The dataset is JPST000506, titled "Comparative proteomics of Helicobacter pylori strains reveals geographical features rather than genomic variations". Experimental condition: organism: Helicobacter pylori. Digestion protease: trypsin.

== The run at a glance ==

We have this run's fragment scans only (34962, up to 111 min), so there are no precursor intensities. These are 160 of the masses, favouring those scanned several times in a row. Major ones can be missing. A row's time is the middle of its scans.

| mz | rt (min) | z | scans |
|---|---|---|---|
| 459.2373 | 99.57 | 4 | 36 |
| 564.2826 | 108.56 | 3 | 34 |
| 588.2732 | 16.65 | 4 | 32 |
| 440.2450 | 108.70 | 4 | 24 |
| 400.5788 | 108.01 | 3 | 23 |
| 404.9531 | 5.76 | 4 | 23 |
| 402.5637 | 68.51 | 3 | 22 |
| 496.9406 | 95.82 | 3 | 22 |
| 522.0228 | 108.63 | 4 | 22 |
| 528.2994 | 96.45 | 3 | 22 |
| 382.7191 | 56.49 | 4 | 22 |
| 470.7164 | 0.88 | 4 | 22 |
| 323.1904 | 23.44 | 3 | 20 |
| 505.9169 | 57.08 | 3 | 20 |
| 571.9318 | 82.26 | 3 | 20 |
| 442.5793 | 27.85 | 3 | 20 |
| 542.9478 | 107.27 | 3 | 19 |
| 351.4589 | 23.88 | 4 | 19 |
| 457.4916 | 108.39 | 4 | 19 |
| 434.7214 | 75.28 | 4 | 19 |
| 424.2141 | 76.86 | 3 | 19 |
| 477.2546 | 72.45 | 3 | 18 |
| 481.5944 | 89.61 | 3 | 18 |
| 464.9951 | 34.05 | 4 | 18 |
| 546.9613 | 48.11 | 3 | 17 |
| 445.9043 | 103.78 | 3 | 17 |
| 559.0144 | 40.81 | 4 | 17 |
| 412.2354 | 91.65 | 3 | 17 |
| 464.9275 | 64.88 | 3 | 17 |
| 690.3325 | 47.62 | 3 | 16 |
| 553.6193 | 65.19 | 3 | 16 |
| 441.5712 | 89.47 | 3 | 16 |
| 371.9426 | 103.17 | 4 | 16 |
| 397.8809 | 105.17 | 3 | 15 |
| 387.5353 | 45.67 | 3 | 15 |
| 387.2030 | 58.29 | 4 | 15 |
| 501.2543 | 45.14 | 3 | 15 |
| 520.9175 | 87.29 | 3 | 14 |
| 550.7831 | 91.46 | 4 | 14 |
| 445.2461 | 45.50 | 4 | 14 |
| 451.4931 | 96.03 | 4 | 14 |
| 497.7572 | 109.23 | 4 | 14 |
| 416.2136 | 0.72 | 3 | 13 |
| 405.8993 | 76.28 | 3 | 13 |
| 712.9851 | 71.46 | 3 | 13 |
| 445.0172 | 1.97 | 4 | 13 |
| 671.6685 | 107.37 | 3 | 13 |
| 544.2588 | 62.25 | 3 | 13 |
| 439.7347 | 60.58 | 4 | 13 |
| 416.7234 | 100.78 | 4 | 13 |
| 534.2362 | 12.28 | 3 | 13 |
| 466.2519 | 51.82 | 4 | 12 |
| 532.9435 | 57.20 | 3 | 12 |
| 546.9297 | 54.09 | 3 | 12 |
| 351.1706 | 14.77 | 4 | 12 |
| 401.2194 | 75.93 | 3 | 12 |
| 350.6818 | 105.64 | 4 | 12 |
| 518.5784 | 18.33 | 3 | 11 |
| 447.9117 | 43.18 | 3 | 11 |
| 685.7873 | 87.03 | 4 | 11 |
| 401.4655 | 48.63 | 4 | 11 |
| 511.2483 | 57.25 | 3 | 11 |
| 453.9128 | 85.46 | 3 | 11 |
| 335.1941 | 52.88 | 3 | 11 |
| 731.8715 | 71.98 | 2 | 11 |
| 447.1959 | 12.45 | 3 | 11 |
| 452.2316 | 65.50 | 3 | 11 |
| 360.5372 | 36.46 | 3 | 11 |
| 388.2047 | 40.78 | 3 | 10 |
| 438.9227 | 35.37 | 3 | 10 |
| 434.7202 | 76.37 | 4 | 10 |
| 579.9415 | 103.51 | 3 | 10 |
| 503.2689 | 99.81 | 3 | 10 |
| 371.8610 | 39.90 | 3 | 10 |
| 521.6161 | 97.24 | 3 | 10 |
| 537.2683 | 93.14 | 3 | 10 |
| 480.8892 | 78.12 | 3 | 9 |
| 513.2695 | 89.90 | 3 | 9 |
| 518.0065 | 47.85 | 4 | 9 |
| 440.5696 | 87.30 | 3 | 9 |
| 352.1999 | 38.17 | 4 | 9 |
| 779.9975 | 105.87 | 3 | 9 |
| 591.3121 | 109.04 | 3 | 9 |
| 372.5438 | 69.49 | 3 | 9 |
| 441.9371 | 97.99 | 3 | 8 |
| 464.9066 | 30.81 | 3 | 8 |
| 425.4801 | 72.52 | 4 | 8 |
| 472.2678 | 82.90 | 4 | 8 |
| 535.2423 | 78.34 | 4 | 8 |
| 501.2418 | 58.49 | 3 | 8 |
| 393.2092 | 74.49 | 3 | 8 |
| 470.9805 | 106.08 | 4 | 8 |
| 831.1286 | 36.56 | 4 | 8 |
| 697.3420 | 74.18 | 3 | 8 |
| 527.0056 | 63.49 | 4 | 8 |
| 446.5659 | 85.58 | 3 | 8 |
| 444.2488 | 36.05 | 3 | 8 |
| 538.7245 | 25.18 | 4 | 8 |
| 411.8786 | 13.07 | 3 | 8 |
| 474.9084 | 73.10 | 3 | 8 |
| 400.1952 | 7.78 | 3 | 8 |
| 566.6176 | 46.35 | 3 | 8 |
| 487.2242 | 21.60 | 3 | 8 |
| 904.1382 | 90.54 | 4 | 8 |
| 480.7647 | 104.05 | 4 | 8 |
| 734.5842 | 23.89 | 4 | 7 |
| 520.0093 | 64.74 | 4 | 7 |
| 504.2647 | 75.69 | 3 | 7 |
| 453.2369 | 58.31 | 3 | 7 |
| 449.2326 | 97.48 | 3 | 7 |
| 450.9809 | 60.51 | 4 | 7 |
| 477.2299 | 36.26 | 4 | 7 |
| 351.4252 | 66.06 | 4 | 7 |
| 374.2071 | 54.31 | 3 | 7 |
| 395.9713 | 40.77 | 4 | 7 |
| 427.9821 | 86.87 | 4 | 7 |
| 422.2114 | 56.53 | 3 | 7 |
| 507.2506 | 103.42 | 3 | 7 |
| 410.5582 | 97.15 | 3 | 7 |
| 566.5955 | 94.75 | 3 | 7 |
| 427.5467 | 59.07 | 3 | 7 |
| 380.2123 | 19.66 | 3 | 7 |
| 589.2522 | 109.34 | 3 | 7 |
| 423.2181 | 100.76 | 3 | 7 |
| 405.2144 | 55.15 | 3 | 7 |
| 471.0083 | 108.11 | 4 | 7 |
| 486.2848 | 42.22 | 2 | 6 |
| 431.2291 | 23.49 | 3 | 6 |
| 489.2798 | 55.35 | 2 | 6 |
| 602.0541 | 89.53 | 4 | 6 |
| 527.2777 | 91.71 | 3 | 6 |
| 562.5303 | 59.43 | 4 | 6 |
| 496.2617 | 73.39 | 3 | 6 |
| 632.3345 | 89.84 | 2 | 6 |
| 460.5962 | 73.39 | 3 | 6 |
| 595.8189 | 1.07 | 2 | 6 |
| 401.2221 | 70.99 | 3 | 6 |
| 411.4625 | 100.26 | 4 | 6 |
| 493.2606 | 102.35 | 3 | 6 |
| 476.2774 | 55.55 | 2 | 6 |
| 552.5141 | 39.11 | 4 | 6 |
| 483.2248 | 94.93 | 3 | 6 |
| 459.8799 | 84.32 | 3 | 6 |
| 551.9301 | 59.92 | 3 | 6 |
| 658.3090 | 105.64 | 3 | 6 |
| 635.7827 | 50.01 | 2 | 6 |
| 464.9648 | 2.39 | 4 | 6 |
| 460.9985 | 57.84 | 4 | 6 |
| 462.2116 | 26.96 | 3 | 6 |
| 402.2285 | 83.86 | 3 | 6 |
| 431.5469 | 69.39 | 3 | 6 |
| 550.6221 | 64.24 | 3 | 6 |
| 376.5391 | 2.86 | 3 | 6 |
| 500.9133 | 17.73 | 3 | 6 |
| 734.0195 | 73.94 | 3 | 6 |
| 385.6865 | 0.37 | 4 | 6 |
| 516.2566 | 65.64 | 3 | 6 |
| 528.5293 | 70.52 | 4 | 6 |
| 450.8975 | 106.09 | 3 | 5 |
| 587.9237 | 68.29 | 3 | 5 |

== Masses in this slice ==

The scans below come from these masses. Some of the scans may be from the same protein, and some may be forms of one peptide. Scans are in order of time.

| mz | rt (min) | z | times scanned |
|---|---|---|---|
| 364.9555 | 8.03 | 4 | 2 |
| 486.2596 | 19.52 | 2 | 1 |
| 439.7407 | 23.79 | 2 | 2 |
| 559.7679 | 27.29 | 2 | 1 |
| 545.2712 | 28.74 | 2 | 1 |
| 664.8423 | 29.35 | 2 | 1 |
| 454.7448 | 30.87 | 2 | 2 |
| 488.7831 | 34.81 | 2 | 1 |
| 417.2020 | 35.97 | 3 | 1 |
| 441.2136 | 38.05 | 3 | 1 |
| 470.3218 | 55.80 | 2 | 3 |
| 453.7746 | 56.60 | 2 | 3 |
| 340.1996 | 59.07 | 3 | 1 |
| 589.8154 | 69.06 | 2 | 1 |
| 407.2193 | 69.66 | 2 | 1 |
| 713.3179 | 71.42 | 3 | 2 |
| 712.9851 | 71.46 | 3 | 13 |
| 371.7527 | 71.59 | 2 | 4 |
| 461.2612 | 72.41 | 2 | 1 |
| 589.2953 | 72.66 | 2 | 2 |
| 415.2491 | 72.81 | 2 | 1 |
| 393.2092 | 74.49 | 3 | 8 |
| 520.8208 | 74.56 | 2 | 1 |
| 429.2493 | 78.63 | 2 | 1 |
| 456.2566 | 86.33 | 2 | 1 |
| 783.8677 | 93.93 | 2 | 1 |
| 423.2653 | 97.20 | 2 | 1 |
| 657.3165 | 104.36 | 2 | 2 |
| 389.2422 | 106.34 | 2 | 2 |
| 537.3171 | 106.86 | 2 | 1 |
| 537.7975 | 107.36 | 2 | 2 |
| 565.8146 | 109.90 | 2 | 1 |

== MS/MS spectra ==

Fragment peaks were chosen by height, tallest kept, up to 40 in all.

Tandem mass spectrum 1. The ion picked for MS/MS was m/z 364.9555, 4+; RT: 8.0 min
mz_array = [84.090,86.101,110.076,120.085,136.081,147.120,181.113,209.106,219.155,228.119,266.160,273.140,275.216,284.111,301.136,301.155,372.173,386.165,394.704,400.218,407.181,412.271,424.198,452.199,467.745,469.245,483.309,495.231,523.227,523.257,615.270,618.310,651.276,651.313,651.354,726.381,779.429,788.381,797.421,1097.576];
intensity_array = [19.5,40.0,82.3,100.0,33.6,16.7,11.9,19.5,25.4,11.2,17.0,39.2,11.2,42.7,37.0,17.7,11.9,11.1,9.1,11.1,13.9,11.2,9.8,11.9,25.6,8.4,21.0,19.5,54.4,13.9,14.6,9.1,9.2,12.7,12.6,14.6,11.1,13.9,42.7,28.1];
Peak identities:
275.216,y2+ +KK
412.271,y3+ +H
483.309,y4+ +A
726.381,y6+ +EN
797.421,y7+ +A
467.745,y8++ +H
1097.576,y9+ +Y
523.257,b9++
779.429,y7-H2O+
Interpretation: LFVYHAENAHKK
Est. probability: 0.99
Protein: Protoporphyrinogen IX oxidase (HP_1484, O26018) (or a close relative)

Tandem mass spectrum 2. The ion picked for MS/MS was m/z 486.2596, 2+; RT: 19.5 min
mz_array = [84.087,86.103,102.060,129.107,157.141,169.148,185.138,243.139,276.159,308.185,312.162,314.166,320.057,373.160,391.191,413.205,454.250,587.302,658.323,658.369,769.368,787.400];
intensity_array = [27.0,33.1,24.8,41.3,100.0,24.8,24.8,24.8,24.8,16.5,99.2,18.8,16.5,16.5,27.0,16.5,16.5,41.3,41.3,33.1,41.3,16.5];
Peak identities:
276.159,y2+ +EK
391.191,y3+ +D
587.302,y5+ +PV
658.323,y6+ +A
787.400,y7+ +E
314.166,b3+ +ALE
373.160,y3-H2O+
769.368,y7-H2O+
157.141,a2+
312.162,internal PVD
Interpretation: ALEAPVDEK
Est. probability: 0.99
Protein: a variant or close relative of RNA polymerase sigma factor RpoD (rpoD, P55993)

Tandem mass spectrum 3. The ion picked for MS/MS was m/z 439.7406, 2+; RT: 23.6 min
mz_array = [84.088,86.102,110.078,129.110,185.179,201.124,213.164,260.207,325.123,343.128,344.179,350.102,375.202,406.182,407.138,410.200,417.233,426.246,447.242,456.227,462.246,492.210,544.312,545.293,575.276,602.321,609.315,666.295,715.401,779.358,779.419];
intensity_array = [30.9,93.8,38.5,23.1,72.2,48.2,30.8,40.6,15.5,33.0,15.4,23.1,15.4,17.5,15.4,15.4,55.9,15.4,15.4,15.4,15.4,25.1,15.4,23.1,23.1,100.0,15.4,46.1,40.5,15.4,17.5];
Peak identities:
260.207,y2+ +LK
462.246,y4+ +SD
609.315,y5+ +M[+15.9949]
666.295,y6+ +G
779.419,y7+ +L
213.164,b2+ +VL
417.233,b4+ +GM[+15.9949]
602.321,y6-CH4SO+
Interpretation: VLGM[+15.9949]SDLK
Est. probability: 0.99
Protein: Lipoprotein (C2842_00465, A0AAC8N098)

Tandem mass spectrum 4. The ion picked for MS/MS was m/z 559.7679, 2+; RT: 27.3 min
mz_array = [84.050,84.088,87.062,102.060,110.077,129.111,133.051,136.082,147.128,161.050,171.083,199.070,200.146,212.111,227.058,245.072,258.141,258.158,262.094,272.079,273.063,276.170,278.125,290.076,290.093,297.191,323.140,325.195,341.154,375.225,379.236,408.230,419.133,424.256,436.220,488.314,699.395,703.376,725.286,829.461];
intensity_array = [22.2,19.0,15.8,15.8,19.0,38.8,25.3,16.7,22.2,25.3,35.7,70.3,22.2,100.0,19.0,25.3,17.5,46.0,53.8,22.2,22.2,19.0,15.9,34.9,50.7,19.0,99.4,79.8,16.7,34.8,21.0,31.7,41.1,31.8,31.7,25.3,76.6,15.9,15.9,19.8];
Peak identities:
375.225,y3+ +VEK
488.314,y4+ +L
699.395,y6+ +PN
290.076,b2+ +C[+57.0215]E
419.133,b3+ +E
258.141,y2-H2O+
272.079,b2-H2O+
725.286,b6-H2O+
262.094,a2+
424.256,internal PNLV
Interpretation: C[+57.0215]EEPNLVEK via the M+1 peak
Est. probability: 0.40
Could also be: C[+57.0215]EEPDLVEK - 0.35
The evidence is split between these peptides.
Protein: Elongation factor P (efp, P56004), if the peptide is right

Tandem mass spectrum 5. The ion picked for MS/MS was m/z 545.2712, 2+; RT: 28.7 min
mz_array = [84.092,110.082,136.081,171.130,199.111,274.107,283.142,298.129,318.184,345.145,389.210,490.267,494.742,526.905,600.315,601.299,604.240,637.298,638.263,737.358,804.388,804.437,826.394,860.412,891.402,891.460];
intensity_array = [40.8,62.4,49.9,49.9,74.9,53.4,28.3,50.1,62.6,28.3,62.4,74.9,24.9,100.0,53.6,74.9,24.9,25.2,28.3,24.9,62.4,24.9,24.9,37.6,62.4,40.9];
Peak identities:
318.184,y4+
389.210,y5+ +A
490.267,y6+ +T
804.388,y8+ +WQ
891.460,y9+ +S
494.742,y10++ +P
199.111,b2+ +TP
600.315,y7-H2O+
601.299,y7-NH3+
Interpretation: TPSWQTAGGGK
Est. probability: 0.99
Protein: HopQ (hopQ, Q3KRW9)

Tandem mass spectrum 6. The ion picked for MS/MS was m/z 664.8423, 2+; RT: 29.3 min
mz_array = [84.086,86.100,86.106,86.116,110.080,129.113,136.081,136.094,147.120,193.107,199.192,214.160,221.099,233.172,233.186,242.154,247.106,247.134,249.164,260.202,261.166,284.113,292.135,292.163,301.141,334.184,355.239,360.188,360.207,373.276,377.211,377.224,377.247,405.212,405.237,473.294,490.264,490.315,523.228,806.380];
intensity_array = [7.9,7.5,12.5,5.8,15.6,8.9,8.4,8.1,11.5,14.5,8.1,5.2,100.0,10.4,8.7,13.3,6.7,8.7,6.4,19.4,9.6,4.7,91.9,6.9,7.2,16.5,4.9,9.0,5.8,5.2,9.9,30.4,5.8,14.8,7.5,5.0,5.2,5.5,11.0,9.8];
Peak identities:
806.380,y7+
261.166,b2+ +LF
233.172,a2+
Interpretation: LFVYHAENAHK
Est. probability: 0.60
Protein: Protoporphyrinogen IX oxidase (HP_1484, O26018) (or a close relative), if the peptide is right

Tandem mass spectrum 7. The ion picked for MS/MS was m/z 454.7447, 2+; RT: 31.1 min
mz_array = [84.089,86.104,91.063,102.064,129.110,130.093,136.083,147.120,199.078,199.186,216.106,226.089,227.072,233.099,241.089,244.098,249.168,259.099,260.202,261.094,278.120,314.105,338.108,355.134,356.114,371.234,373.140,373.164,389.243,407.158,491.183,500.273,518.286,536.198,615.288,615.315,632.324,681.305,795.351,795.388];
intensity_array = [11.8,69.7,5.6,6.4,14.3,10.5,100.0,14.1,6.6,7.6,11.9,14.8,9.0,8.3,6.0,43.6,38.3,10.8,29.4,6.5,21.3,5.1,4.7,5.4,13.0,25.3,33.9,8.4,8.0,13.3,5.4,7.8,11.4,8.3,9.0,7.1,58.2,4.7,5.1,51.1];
Peak identities:
147.120,y1+ +K
260.202,y2+ +L
389.243,y3+ +E
518.286,y4+ +E
632.324,y5+ +N
795.388,y6+ +Y
371.234,y3-H2O+
500.273,y4-H2O+
615.288,y5-NH3+
249.168,a2+
355.134,internal NEE-H2O
373.140,internal NEE
407.158,internal YNE
536.198,internal YNEE
Interpretation: LYNEELK
Est. probability: 0.90
Could also be: QDYEIIK - 0.05
The evidence is split between these peptides.

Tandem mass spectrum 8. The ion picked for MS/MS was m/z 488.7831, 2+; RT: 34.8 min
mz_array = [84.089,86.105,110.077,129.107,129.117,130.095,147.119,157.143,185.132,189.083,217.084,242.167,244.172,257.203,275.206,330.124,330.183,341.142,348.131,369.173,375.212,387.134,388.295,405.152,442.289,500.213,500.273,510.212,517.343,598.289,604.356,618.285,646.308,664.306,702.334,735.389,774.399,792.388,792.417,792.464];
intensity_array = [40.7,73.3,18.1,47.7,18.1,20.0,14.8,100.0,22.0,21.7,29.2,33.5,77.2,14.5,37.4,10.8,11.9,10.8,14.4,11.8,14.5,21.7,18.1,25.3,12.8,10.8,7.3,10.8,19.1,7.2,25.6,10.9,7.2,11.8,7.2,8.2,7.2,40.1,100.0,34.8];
Peak identities:
275.206,y2+ +KK
388.295,y3+ +L
517.343,y4+ +E
604.356,y5+ +S
735.389,y6+ +M
792.417,y7+ +G
185.132,b2+ +AI
702.334,b7+
774.399,y7-H2O+
Interpretation: AIGMSELKK
Est. probability: 0.99
Protein: Elongation factor P (efp, P56004)

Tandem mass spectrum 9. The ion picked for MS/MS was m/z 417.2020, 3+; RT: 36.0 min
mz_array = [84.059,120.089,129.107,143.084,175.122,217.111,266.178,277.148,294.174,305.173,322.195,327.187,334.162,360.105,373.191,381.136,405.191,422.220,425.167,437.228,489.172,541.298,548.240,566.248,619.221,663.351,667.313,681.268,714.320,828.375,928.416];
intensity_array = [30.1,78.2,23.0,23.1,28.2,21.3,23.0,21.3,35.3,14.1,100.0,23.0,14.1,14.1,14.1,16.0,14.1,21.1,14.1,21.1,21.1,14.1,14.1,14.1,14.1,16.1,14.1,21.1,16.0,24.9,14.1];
Peak identities:
175.122,y1+ +R
322.195,y2+ +F
437.228,y3+ +D
828.375,y6+ +FDE
294.174,b2+ +RH
928.416,b7+
305.173,y2-NH3+
277.148,b2-NH3+
667.313,b5-NH3+
334.162,b5-NH3++
266.178,a2+
Interpretation: RHQFDEDFR
Est. probability: 0.99
Protein: 5'-3' exonuclease (EC574_01145, A0A438ZPR3)

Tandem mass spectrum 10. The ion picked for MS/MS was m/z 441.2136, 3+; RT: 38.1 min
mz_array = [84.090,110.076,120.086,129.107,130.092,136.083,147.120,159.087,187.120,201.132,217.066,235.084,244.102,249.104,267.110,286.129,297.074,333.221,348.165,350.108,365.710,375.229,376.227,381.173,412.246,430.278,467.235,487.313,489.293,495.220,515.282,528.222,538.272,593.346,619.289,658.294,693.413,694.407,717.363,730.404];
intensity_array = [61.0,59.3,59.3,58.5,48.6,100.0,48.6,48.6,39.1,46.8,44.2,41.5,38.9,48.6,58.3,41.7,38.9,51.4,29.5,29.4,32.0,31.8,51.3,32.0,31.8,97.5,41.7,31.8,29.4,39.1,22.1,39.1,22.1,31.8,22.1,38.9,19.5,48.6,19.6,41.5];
Peak identities:
147.120,y1+ +K
333.221,y3+ +SV
430.278,y4+ +P
593.346,y5+ +Y
730.404,y6+ +H
365.710,y6++
235.084,b2+ +SM[+15.9949]
350.108,b3+ +D
495.220,b8++
129.107,y1-H2O+
130.092,y1-NH3+
217.066,b2-H2O+
348.165,internal YPS
110.076,H immonium
Interpretation: SM[+15.9949]DIEHYPSVK
Est. probability: 0.99
Protein: Lipoprotein (C2842_00465, A0AAC8N098)

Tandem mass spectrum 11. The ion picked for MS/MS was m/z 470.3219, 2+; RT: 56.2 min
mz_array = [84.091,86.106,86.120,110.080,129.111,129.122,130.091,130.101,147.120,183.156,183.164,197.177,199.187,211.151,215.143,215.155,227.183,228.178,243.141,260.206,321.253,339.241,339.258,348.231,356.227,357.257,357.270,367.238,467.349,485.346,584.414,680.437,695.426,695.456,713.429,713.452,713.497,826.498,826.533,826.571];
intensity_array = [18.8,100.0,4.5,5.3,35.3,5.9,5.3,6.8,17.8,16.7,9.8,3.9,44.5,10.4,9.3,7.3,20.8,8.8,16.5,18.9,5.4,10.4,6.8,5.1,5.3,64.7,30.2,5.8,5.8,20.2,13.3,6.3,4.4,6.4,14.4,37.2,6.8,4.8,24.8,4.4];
Peak identities:
260.206,y2+ +LK
357.257,y3+ +P
485.346,y4+ +K
584.414,y5+ +V
713.452,y6+ +E
826.533,y7+ +L
227.183,b2+ +IL
356.227,b3+ +E
680.437,b6+ +VKP
130.091,y1-NH3+
339.241,y3-H2O+
695.456,y6-H2O+
348.231,y6-H2O++
199.187,a2+
Interpretation: ILEVKPLK
Est. probability: 0.99
Protein: Disulfide isomerase (DD776_01610, A0A2T6TDQ8)

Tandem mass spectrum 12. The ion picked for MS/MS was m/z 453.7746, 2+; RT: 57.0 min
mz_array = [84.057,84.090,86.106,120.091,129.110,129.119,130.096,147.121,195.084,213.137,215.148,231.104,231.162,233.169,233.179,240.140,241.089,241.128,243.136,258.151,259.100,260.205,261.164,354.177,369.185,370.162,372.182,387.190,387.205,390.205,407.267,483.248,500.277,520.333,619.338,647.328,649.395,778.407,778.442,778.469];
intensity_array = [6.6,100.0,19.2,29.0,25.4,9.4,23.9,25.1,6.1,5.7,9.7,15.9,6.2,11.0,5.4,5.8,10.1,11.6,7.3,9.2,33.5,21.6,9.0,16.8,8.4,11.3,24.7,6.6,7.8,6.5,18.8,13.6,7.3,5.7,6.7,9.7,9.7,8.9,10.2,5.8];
Peak identities:
260.205,y2+ +LK
407.267,y3+ +F
649.395,y5+ +EL
778.442,y6+ +E
258.151,b2+ +KE
387.190,b3+ +E
500.277,b4+ +L
647.328,b5+ +F
240.140,b2-H2O+
241.128,b2-NH3+
369.185,b3-H2O+
370.162,b3-NH3+
483.248,b4-NH3+
372.182,internal EEL
390.205,internal ELF
Interpretation: KEELFLK
Est. probability: 0.99
Protein: Disulfide bond formation protein B (F7218_05750, A0A7K1P163)

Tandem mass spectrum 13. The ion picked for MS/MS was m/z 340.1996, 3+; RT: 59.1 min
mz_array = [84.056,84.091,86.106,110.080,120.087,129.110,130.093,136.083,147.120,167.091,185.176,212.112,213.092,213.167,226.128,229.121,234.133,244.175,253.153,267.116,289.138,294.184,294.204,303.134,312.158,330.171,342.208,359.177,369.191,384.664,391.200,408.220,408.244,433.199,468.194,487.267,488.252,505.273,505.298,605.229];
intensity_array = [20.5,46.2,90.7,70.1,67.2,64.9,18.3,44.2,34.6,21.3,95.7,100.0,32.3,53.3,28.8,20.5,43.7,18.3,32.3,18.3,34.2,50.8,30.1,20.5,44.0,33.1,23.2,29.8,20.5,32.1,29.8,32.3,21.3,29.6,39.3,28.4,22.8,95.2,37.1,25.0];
Peak identities:
294.184,y2+ +FK
408.220,y3+ +N
505.273,y4+ +P
253.153,y4++
213.167,b2+ +IV
342.208,b3+ +E
391.200,y3-NH3+
487.267,y4-H2O+
488.252,y4-NH3+
330.171,y6-H2O++
359.177,internal PNF
Interpretation: IVETAPNFK
Est. probability: 0.99
Protein: Elongation factor P (efp, P56004)

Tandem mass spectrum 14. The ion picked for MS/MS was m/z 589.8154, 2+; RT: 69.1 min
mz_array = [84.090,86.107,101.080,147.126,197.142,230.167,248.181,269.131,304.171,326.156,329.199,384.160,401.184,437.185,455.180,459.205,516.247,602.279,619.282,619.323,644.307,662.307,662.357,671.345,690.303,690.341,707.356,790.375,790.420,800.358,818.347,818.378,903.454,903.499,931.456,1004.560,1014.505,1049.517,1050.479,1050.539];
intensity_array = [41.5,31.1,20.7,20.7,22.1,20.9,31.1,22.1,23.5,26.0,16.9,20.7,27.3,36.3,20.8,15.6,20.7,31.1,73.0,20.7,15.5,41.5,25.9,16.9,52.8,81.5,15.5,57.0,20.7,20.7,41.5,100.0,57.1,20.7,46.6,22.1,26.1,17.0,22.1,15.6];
Peak identities:
401.184,b3+ +ERD
619.282,b5+ +AF
690.303,b6+ +A
818.378,b7+ +Q
931.456,b8+ +L
269.131,b2-NH3+
384.160,b3-NH3+
455.180,b4-NH3+
800.358,b7-H2O+
1014.505,b9-H2O+
790.375,a7+
903.454,a8+
Interpretation: ERDAFAQLTK
Est. probability: 0.99
Protein: Uncharacterized protein (EC574_02180, A0A438ZMD8)

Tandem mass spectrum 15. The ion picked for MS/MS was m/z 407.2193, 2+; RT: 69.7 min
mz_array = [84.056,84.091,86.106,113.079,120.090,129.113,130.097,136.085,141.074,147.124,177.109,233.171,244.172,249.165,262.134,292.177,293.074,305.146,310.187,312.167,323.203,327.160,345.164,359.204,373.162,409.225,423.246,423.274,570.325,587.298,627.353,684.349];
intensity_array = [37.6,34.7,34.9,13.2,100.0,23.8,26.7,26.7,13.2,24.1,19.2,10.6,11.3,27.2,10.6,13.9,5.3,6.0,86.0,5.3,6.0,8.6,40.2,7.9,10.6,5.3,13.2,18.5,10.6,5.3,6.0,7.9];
Peak identities:
310.187,y2+ +YK
423.274,y3+ +L
570.325,y4+ +F
627.353,y5+ +G
684.349,y6+ +G
373.162,b4-H2O+
Interpretation: EGGFLYK
Est. probability: 0.99
Protein: NADH-quinone oxidoreductase subunit L (CV728_00990, A0A518YDS2)

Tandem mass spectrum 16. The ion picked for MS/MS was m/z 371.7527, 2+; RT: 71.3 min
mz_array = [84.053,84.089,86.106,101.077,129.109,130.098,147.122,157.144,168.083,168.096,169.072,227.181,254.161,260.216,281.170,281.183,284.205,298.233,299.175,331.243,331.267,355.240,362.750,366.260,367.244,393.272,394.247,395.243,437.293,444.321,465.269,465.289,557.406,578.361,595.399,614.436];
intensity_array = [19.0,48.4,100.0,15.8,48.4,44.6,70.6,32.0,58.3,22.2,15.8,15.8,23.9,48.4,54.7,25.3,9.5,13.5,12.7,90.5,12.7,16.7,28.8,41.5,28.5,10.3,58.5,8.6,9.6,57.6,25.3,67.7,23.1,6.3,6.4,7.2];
Peak identities:
331.243,y3+ +ALK
444.321,y4+ +I
557.406,y5+ +L
614.436,y6+ +G
299.175,b3+ +QGL
168.083,b2-H2O+
281.170,b3-H2O+
394.247,b4-H2O+
465.289,b5-H2O+
578.361,b6-H2O+
362.750,p-H2O++
227.181,internal LI
284.205,internal GLI
355.240,internal GLIA
395.243,b4-H2O+ M+1
Interpretation: QGLIALK
Est. probability: 0.50
Could also be: QGIIALK - 0.50
I/L variants: identical fragment masses.
Protein: Lipoprotein (F7218_02550, A0A7K1NZE4)

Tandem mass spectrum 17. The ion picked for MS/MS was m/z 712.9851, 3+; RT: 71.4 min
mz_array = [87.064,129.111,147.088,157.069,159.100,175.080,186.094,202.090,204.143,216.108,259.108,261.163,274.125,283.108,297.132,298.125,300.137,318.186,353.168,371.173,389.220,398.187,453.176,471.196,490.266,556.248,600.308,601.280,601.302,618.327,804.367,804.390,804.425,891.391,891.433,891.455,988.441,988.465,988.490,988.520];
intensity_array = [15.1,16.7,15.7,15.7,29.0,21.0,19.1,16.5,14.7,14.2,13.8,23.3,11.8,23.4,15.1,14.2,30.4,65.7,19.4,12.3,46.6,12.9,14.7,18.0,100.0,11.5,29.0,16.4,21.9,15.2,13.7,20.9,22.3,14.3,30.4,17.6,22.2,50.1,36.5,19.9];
Relative to scan 5, this peptide measures about 1047.41 Da heavier. The peaks in common include scan 5's y4+, y5+, y6+ and y8+.
Peak identities:
204.143,y2+ +GK
261.163,y3+ +G
318.186,y4+ +G
389.220,y5+ +A
490.266,y6+ +T
618.327,y7+ +Q
804.390,y8+ +W
891.433,y9+ +S
988.490,y10+ +P
175.080,b2+ +SS
600.308,y7-H2O+
601.302,y7-NH3+
259.108,internal SNG
274.125,internal SW
300.137,internal ANN
353.168,internal PSW-H2O
371.173,internal PSW
Interpretation: SSSNGMANNANTPSWQTAGGGK
Est. probability: 0.90
Protein: a variant or close relative of HopQ (hopQ, Q3KRW9)

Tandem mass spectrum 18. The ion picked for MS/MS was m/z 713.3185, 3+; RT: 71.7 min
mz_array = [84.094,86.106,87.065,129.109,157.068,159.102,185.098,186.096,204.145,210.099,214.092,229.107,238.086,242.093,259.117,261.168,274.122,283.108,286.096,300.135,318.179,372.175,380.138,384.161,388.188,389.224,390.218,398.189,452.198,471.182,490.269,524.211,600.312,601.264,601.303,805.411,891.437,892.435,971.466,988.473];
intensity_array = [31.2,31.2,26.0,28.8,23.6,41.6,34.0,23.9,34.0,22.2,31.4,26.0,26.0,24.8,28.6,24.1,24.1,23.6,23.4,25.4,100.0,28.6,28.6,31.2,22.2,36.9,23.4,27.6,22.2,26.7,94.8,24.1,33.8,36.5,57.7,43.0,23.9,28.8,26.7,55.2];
Peak identities:
318.179,y4+
389.224,y5+ +A
490.269,y6+ +T
891.437,y9+ +SWQ
988.473,y10+ +P
372.175,y5-NH3+
600.312,y7-H2O+
601.303,y7-NH3+
971.466,y10-NH3+
300.135,internal ANN
Interpretation: SSSN[+0.9840]GMANNANTPSWQTAGGGK
Est. probability: 0.25
Could also be: SSSNGMANNANTPSWQTAGGGK via the M+1 peak - 0.15; SSSNGMAN[+0.9840]NANTPSWQTAGGGK - 0.05; SSSNGMANN[+0.9840]ANTPSWQTAGGGK - 0.05
Protein: a variant or close relative of HopQ (hopQ, Q3KRW9), if the peptide is right

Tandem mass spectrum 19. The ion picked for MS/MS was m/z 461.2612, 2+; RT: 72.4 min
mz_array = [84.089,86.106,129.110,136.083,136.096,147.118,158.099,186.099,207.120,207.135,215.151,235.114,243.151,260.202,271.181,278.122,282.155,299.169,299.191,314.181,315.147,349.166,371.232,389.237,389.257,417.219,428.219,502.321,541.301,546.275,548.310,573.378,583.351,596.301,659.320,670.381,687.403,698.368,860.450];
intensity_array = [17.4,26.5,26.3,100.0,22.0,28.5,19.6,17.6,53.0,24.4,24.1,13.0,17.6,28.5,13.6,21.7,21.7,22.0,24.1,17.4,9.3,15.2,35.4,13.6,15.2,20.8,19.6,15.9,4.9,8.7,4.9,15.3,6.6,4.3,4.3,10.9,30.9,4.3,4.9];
Peak identities:
147.118,y1+ +K
260.202,y2+ +L
389.237,y3+ +E
502.321,y4+ +I
573.378,y5+ +A
687.403,y6+ +N
235.114,b2+ +AY
349.166,b3+ +N
371.232,y3-H2O+
243.151,y4-NH3++
670.381,y6-NH3+
417.219,y7-NH3++
207.120,a2+
314.181,internal AIE
428.219,internal NAIE
Interpretation: AYNAIELK
Est. probability: 0.99
Protein: Quinolinate synthase (nadA, Q9ZJN1)

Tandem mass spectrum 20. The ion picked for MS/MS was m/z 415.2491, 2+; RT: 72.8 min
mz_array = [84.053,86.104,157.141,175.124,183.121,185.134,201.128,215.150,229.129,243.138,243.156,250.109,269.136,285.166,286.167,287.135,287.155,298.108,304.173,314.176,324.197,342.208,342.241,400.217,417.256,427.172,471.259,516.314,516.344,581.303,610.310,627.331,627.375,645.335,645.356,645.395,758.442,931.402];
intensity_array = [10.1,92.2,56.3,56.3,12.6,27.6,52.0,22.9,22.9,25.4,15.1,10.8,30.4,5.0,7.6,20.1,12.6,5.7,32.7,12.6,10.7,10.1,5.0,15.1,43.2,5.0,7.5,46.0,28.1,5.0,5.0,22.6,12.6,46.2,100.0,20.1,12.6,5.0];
Peak identities:
175.124,y1+ +R
304.173,y2+ +E
417.256,y3+ +L
516.314,y4+ +V
645.356,y5+ +E
758.442,y6+ +L
185.134,b2+ +AL
314.176,b3+ +E
287.135,y2-NH3+
400.217,y3-NH3+
627.331,y5-H2O+
157.141,a2+
286.167,a3+
243.138,internal LE
324.197,internal LEV-H2O
342.208,internal LEV
471.259,internal EVLE
Interpretation: ALEVLER
Est. probability: 0.99
Protein: a variant or close relative of Ribosomal RNA small subunit methyltransferase I (rsmI, A0A4Y4UQF3)

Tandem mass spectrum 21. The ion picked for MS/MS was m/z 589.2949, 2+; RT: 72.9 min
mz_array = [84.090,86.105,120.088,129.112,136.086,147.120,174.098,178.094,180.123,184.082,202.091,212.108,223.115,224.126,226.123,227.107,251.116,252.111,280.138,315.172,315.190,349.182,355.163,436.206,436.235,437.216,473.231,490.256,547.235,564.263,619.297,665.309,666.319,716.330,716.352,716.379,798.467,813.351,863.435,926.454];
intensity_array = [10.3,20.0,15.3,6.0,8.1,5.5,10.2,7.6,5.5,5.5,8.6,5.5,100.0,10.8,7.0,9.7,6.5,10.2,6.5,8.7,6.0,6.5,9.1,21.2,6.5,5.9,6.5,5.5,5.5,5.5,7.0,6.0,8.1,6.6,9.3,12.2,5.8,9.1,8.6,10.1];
Peak identities:
490.256,y4+
619.297,y5+ +E
716.352,y6+ +P
863.435,y7+ +F
315.172,b3+ +NSL
473.231,y4-NH3+
Interpretation: NSLFPEQNTK
Est. probability: 0.90
Protein: Outer inflammatory protein OipA (BB432_02945, A0AAX0RIL0)

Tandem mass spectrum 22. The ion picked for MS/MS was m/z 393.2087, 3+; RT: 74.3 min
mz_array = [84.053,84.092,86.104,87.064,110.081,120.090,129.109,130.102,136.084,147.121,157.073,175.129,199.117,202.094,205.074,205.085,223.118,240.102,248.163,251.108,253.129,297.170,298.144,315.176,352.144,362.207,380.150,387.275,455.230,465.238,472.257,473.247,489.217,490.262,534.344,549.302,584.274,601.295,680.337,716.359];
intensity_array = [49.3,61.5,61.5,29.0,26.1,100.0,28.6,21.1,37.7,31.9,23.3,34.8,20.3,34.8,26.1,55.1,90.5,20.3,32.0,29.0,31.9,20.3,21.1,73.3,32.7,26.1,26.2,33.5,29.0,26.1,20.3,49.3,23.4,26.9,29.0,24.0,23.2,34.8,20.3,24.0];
The same neutral mass as scan 21, at another charge. Recurring here: scan 21's b3+, y4+ and y6+.
Peak identities:
248.163,y2+ +TK
362.207,y3+ +N
490.262,y4+ +Q
716.359,y6+ +PE
315.176,b3+ +NSL
472.257,y4-H2O+
473.247,y4-NH3+
601.295,y5-H2O+
297.170,b3-H2O+
298.144,b3-NH3+
Interpretation: NSLFPEQNTK
Est. probability: 0.99
Protein: Outer inflammatory protein OipA (BB432_02945, A0AAX0RIL0)

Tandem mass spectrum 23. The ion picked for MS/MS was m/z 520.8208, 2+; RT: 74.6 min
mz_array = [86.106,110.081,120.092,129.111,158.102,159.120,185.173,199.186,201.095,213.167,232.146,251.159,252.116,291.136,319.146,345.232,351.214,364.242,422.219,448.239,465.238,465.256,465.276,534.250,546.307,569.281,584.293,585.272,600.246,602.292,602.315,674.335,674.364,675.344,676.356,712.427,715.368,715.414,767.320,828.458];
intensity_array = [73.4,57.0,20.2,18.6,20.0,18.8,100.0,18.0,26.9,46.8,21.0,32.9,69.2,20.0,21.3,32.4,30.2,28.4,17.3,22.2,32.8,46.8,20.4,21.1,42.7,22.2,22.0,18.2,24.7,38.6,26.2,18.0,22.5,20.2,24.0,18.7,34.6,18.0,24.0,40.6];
Peak identities:
351.214,y3+ +GFK
465.238,y4+ +N
602.315,y5+ +H
715.368,y6+ +I
828.458,y7+ +I
213.167,b2+ +VI
585.272,y5-NH3+
Interpretation: VIIIHNGFK
Est. probability: 0.99
Protein: ATP synthase gamma chain (atpG, P56082)

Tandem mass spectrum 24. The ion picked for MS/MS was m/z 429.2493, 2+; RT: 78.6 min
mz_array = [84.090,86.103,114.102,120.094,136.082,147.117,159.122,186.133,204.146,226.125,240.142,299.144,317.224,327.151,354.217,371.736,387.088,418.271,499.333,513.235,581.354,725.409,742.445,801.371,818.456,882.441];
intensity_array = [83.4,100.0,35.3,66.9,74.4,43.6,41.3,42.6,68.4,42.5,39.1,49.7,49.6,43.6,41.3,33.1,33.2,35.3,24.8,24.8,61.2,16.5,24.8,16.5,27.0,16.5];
Peak identities:
147.117,y1+ +K
317.224,y3+ +LG
418.271,y4+ +T
Interpretation: IYYTLGK
Est. probability: 0.90
Protein: Chorismate dehydratase (mqnA, A0A1Q9J9N7)

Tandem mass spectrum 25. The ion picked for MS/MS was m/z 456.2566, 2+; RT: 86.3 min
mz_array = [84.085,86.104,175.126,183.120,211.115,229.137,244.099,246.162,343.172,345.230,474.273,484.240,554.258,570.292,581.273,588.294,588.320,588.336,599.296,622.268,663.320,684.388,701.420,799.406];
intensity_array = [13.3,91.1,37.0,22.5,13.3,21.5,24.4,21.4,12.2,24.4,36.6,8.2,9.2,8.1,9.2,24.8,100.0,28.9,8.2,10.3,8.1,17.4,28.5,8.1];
Peak identities:
175.126,y1+ +R
246.162,y2+ +A
345.230,y3+ +V
474.273,y4+ +E
588.320,y5+ +N
701.420,y6+ +I
211.115,b2+ +[-17.0265]-QV
229.137,y2-NH3+
570.292,y5-H2O+
684.388,y6-NH3+
183.120,a2+
244.099,internal NE
343.172,internal NEV
Interpretation: [-17.0265]-QVINEVAR
Est. probability: 0.99
Protein: CAG pathogenicity island protein 12 (cagT, Q9ZLU5)

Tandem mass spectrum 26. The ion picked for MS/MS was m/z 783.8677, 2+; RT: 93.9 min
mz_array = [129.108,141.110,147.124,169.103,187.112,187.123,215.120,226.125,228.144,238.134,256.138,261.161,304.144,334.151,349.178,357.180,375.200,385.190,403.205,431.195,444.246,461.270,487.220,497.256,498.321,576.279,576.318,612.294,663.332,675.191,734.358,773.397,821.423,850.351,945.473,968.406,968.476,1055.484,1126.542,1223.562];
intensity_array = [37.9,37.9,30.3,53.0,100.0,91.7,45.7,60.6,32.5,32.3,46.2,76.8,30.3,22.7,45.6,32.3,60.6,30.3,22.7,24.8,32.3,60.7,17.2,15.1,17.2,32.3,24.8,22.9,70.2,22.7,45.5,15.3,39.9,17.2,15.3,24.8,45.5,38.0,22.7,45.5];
Peak identities:
261.161,y2+ +NK
461.270,y4+ +SI
576.318,y5+ +N[+0.9840]
663.332,y6+ +S
734.358,y7+ +A
821.423,y8+ +S
968.476,y9+ +F
1055.484,y10+ +S
1126.542,y11+ +A
1223.562,y12+ +P
612.294,y12++
444.246,y4-NH3+
187.112,a2+
403.205,internal PASF
Interpretation: DVEPASFSASN[+0.9840]SINK
Est. probability: 0.95
Protein: Chemotaxis protein CheV3 (cheV3, O25154)

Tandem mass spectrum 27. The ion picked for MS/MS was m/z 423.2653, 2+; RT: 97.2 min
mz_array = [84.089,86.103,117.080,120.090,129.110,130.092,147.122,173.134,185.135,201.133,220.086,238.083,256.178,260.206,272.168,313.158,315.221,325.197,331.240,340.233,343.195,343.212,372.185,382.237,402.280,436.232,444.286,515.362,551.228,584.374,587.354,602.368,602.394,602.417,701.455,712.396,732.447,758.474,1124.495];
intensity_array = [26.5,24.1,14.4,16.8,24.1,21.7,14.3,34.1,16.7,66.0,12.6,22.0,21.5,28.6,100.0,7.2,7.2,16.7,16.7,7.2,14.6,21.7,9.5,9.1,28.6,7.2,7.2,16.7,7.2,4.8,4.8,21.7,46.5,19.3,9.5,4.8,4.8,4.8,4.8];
Peak identities:
260.206,y2+ +LK
331.240,y3+ +A
758.474,y7+
173.134,a2+
Interpretation: SISNLALK
Est. probability: 0.85
Protein: Urease subunit C (glmM, Q6U2B3)

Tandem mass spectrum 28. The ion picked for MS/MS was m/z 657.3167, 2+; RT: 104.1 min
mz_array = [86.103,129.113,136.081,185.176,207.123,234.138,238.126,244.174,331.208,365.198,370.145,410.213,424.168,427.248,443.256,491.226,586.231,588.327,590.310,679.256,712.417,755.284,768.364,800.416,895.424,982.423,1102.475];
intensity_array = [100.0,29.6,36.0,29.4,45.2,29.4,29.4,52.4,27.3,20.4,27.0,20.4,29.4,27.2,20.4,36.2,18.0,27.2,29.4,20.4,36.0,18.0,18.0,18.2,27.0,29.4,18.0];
Peak identities:
244.174,y2+ +PK
331.208,y3+ +S
491.226,y4+ +C[+57.0215]
590.310,y5+ +V
895.424,y8+ +ASF
207.123,a2+
136.081,Y immonium
Interpretation: AYPSASFVC[+57.0215]SPK
Est. probability: 0.90
Protein: DNA ligase (ligA, O25336)

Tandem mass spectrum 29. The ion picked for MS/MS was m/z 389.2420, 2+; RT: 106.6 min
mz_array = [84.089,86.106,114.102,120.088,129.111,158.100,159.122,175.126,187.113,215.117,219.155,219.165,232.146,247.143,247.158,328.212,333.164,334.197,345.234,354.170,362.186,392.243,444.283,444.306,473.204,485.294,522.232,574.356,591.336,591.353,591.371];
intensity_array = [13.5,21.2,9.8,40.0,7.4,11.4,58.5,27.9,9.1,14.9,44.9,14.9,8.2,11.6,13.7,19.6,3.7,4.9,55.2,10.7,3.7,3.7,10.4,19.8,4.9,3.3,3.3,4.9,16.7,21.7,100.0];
Peak identities:
175.126,y1+ +R
232.146,y2+ +G
345.234,y3+ +I
444.306,y4+ +V
591.371,y5+ +F
187.113,b2+ +SV
158.100,y1-NH3+
215.117,y2-NH3+
328.212,y3-NH3+
574.356,y5-NH3+
Interpretation: SVFVIGR
Est. probability: 0.99
Protein: NADH-quinone oxidoreductase subunit L (CV728_00990, A0A518YDS2)

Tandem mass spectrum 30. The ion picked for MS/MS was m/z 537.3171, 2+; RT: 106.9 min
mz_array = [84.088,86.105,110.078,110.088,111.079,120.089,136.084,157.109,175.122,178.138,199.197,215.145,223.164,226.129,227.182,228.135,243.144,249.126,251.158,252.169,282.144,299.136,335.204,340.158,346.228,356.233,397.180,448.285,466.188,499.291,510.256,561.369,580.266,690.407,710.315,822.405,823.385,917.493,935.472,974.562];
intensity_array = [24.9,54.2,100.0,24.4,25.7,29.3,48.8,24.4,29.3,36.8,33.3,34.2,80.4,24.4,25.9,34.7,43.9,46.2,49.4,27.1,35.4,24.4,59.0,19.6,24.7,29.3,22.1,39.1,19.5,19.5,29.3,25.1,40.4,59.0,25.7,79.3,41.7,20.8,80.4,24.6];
Peak identities:
335.204,y3+ +STK
448.285,y4+ +I
561.369,y5+ +L
690.407,y6+ +E
974.562,y9+ +GNI
243.144,a3+
Interpretation: VGNIELISTK
Est. probability: 0.99
Protein: Apolipoprotein N-acyltransferase (HG562_00840, A0AAE7P6R7)

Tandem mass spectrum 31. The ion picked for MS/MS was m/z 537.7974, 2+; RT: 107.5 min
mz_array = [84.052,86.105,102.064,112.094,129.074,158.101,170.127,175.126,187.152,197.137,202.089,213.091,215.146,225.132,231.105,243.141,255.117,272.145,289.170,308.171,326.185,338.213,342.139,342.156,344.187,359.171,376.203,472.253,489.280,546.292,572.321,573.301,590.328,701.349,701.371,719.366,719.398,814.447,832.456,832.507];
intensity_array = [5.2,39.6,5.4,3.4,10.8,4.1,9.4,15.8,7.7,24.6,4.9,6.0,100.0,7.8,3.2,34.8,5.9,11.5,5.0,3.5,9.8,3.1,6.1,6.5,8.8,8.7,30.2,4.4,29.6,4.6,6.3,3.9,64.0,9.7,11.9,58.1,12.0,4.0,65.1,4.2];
Peak identities:
175.126,y1+ +R
289.170,y2+ +N
376.203,y3+ +S
489.280,y4+ +L
590.328,y5+ +T
719.366,y6+ +E
832.456,y7+ +L
243.141,b2+ +EI
158.101,y1-NH3+
272.145,y2-NH3+
359.171,y3-NH3+
472.253,y4-NH3+
572.321,y5-H2O+
573.301,y5-NH3+
701.349,y6-H2O+
814.447,y7-H2O+
225.132,b2-H2O+
338.213,b3-H2O+
215.146,a2+
202.089,internal SN
213.091,internal ET-H2O
231.105,internal ET
344.187,internal LET
Interpretation: EILETLSNR
Est. probability: 0.99
Protein: CAG pathogenicity island protein 12 (cagT, Q9ZLU5)

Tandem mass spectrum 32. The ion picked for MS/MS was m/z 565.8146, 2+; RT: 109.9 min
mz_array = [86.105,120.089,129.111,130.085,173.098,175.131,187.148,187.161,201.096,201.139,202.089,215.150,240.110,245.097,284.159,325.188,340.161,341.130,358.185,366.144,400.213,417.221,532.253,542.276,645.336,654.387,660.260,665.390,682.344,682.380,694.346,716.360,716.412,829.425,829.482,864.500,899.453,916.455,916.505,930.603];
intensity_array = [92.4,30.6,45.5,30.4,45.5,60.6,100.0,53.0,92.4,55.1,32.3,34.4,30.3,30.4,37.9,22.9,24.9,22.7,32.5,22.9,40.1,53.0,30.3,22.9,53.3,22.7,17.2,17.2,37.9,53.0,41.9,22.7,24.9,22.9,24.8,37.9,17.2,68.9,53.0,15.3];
Peak identities:
417.221,y3+ +NQR
532.253,y4+ +D
645.336,y5+ +L
716.360,y6+ +A
829.425,y7+ +L
916.505,y8+ +S
899.453,y8-NH3+
284.159,b3-H2O+
187.148,a2+
129.111,R immonium
Interpretation: TLSLALDNQR
Est. probability: 0.99
Protein: DNA polymerase III subunit gamma/tau (dnaX, A0AB36S1S1)

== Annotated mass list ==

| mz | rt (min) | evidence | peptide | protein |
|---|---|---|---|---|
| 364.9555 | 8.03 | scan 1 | LFVYHAENAHKK | HP_1484 (or a close relative) |
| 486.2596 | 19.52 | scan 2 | ALEAPVDEK | a variant or close relative of rpoD |
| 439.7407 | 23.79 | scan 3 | VLGM[+15.9949]SDLK | Lipoprotein (A0AAC8N098) |
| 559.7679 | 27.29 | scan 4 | C[+57.0215]EEPNLVEK via the M+1 peak (only a guess) | efp, if the peptide is right |
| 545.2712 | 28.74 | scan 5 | TPSWQTAGGGK | hopQ |
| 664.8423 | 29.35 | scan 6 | LFVYHAENAHK (uncertain) | HP_1484 (or a close relative), if the peptide is right |
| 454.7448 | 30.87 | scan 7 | LYNEELK | - |
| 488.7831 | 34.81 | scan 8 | AIGMSELKK | efp |
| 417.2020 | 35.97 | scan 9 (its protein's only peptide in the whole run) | RHQFDEDFR | 5'-3' exonuclease (A0A438ZPR3) (rests on one peptide) |
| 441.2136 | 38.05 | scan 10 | SM[+15.9949]DIEHYPSVK | Lipoprotein (A0AAC8N098) |
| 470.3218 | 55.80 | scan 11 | ILEVKPLK | Disulfide isomerase (A0A2T6TDQ8) |
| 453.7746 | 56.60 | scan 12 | KEELFLK | Disulfide bond formation protein B (A0A7K1P163) |
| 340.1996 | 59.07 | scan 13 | IVETAPNFK | efp |
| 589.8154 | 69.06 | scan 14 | ERDAFAQLTK | Uncharacterized protein (A0A438ZMD8) |
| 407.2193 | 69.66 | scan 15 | EGGFLYK | NADH-quinone oxidoreductase subunit L (A0A518YDS2) |
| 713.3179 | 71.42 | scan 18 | SSSN[+0.9840]GMANNANTPSWQTAGGGK (only a guess) | a variant or close relative of hopQ, if the peptide is right |
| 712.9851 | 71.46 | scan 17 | SSSNGMANNANTPSWQTAGGGK | a variant or close relative of hopQ |
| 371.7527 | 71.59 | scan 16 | QGLIALK (I or L uncertain) | Lipoprotein (A0A7K1NZE4) |
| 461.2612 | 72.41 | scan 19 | AYNAIELK | nadA |
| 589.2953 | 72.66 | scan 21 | NSLFPEQNTK | Outer inflammatory protein OipA (A0AAX0RIL0) |
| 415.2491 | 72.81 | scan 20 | ALEVLER | a variant or close relative of rsmI |
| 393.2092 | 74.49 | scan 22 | NSLFPEQNTK | Outer inflammatory protein OipA (A0AAX0RIL0) |
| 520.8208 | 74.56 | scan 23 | VIIIHNGFK | atpG |
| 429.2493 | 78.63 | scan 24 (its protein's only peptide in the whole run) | IYYTLGK | mqnA (rests on one peptide) |
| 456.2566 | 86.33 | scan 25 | [-17.0265]-QVINEVAR | cagT |
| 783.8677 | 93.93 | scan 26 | DVEPASFSASN[+0.9840]SINK | cheV3 |
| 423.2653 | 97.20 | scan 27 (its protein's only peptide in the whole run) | SISNLALK | glmM (rests on one peptide) |
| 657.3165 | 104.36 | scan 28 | AYPSASFVC[+57.0215]SPK | ligA |
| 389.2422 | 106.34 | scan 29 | SVFVIGR | NADH-quinone oxidoreductase subunit L (A0A518YDS2) |
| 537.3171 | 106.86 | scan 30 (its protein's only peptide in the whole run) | VGNIELISTK | Apolipoprotein N-acyltransferase (A0AAE7P6R7) (rests on one peptide) |
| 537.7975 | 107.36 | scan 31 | EILETLSNR | cagT |
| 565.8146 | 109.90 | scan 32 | TLSLALDNQR | dnaX |

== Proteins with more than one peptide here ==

- Scans 3 and 10: 2 peptides of Lipoprotein (C2842_00465, A0AAC8N098). These scans cover residues 112-122 and 437-444 of its 457 residues.
- Scans 5 and 17: 2 peptides of HopQ (hopQ, Q3KRW9) or of its close relatives. Scan 18 may belong here too.
- Scans 8 and 13: 2 peptides of Elongation factor P (efp, P56004). These scans cover residues 2-10 and 134-142 of its 187 residues. Scan 4 may belong here too.
- Scans 15 and 29: 2 peptides of NADH-quinone oxidoreductase subunit L (CV728_00990, A0A518YDS2). These scans cover residues 522-528 and 573-579 of its 612 residues.
- Scans 25 and 31: 2 peptides of CAG pathogenicity island protein 12 (cagT, Q9ZLU5). These scans cover residues 180-187 and 219-227 of its 280 residues.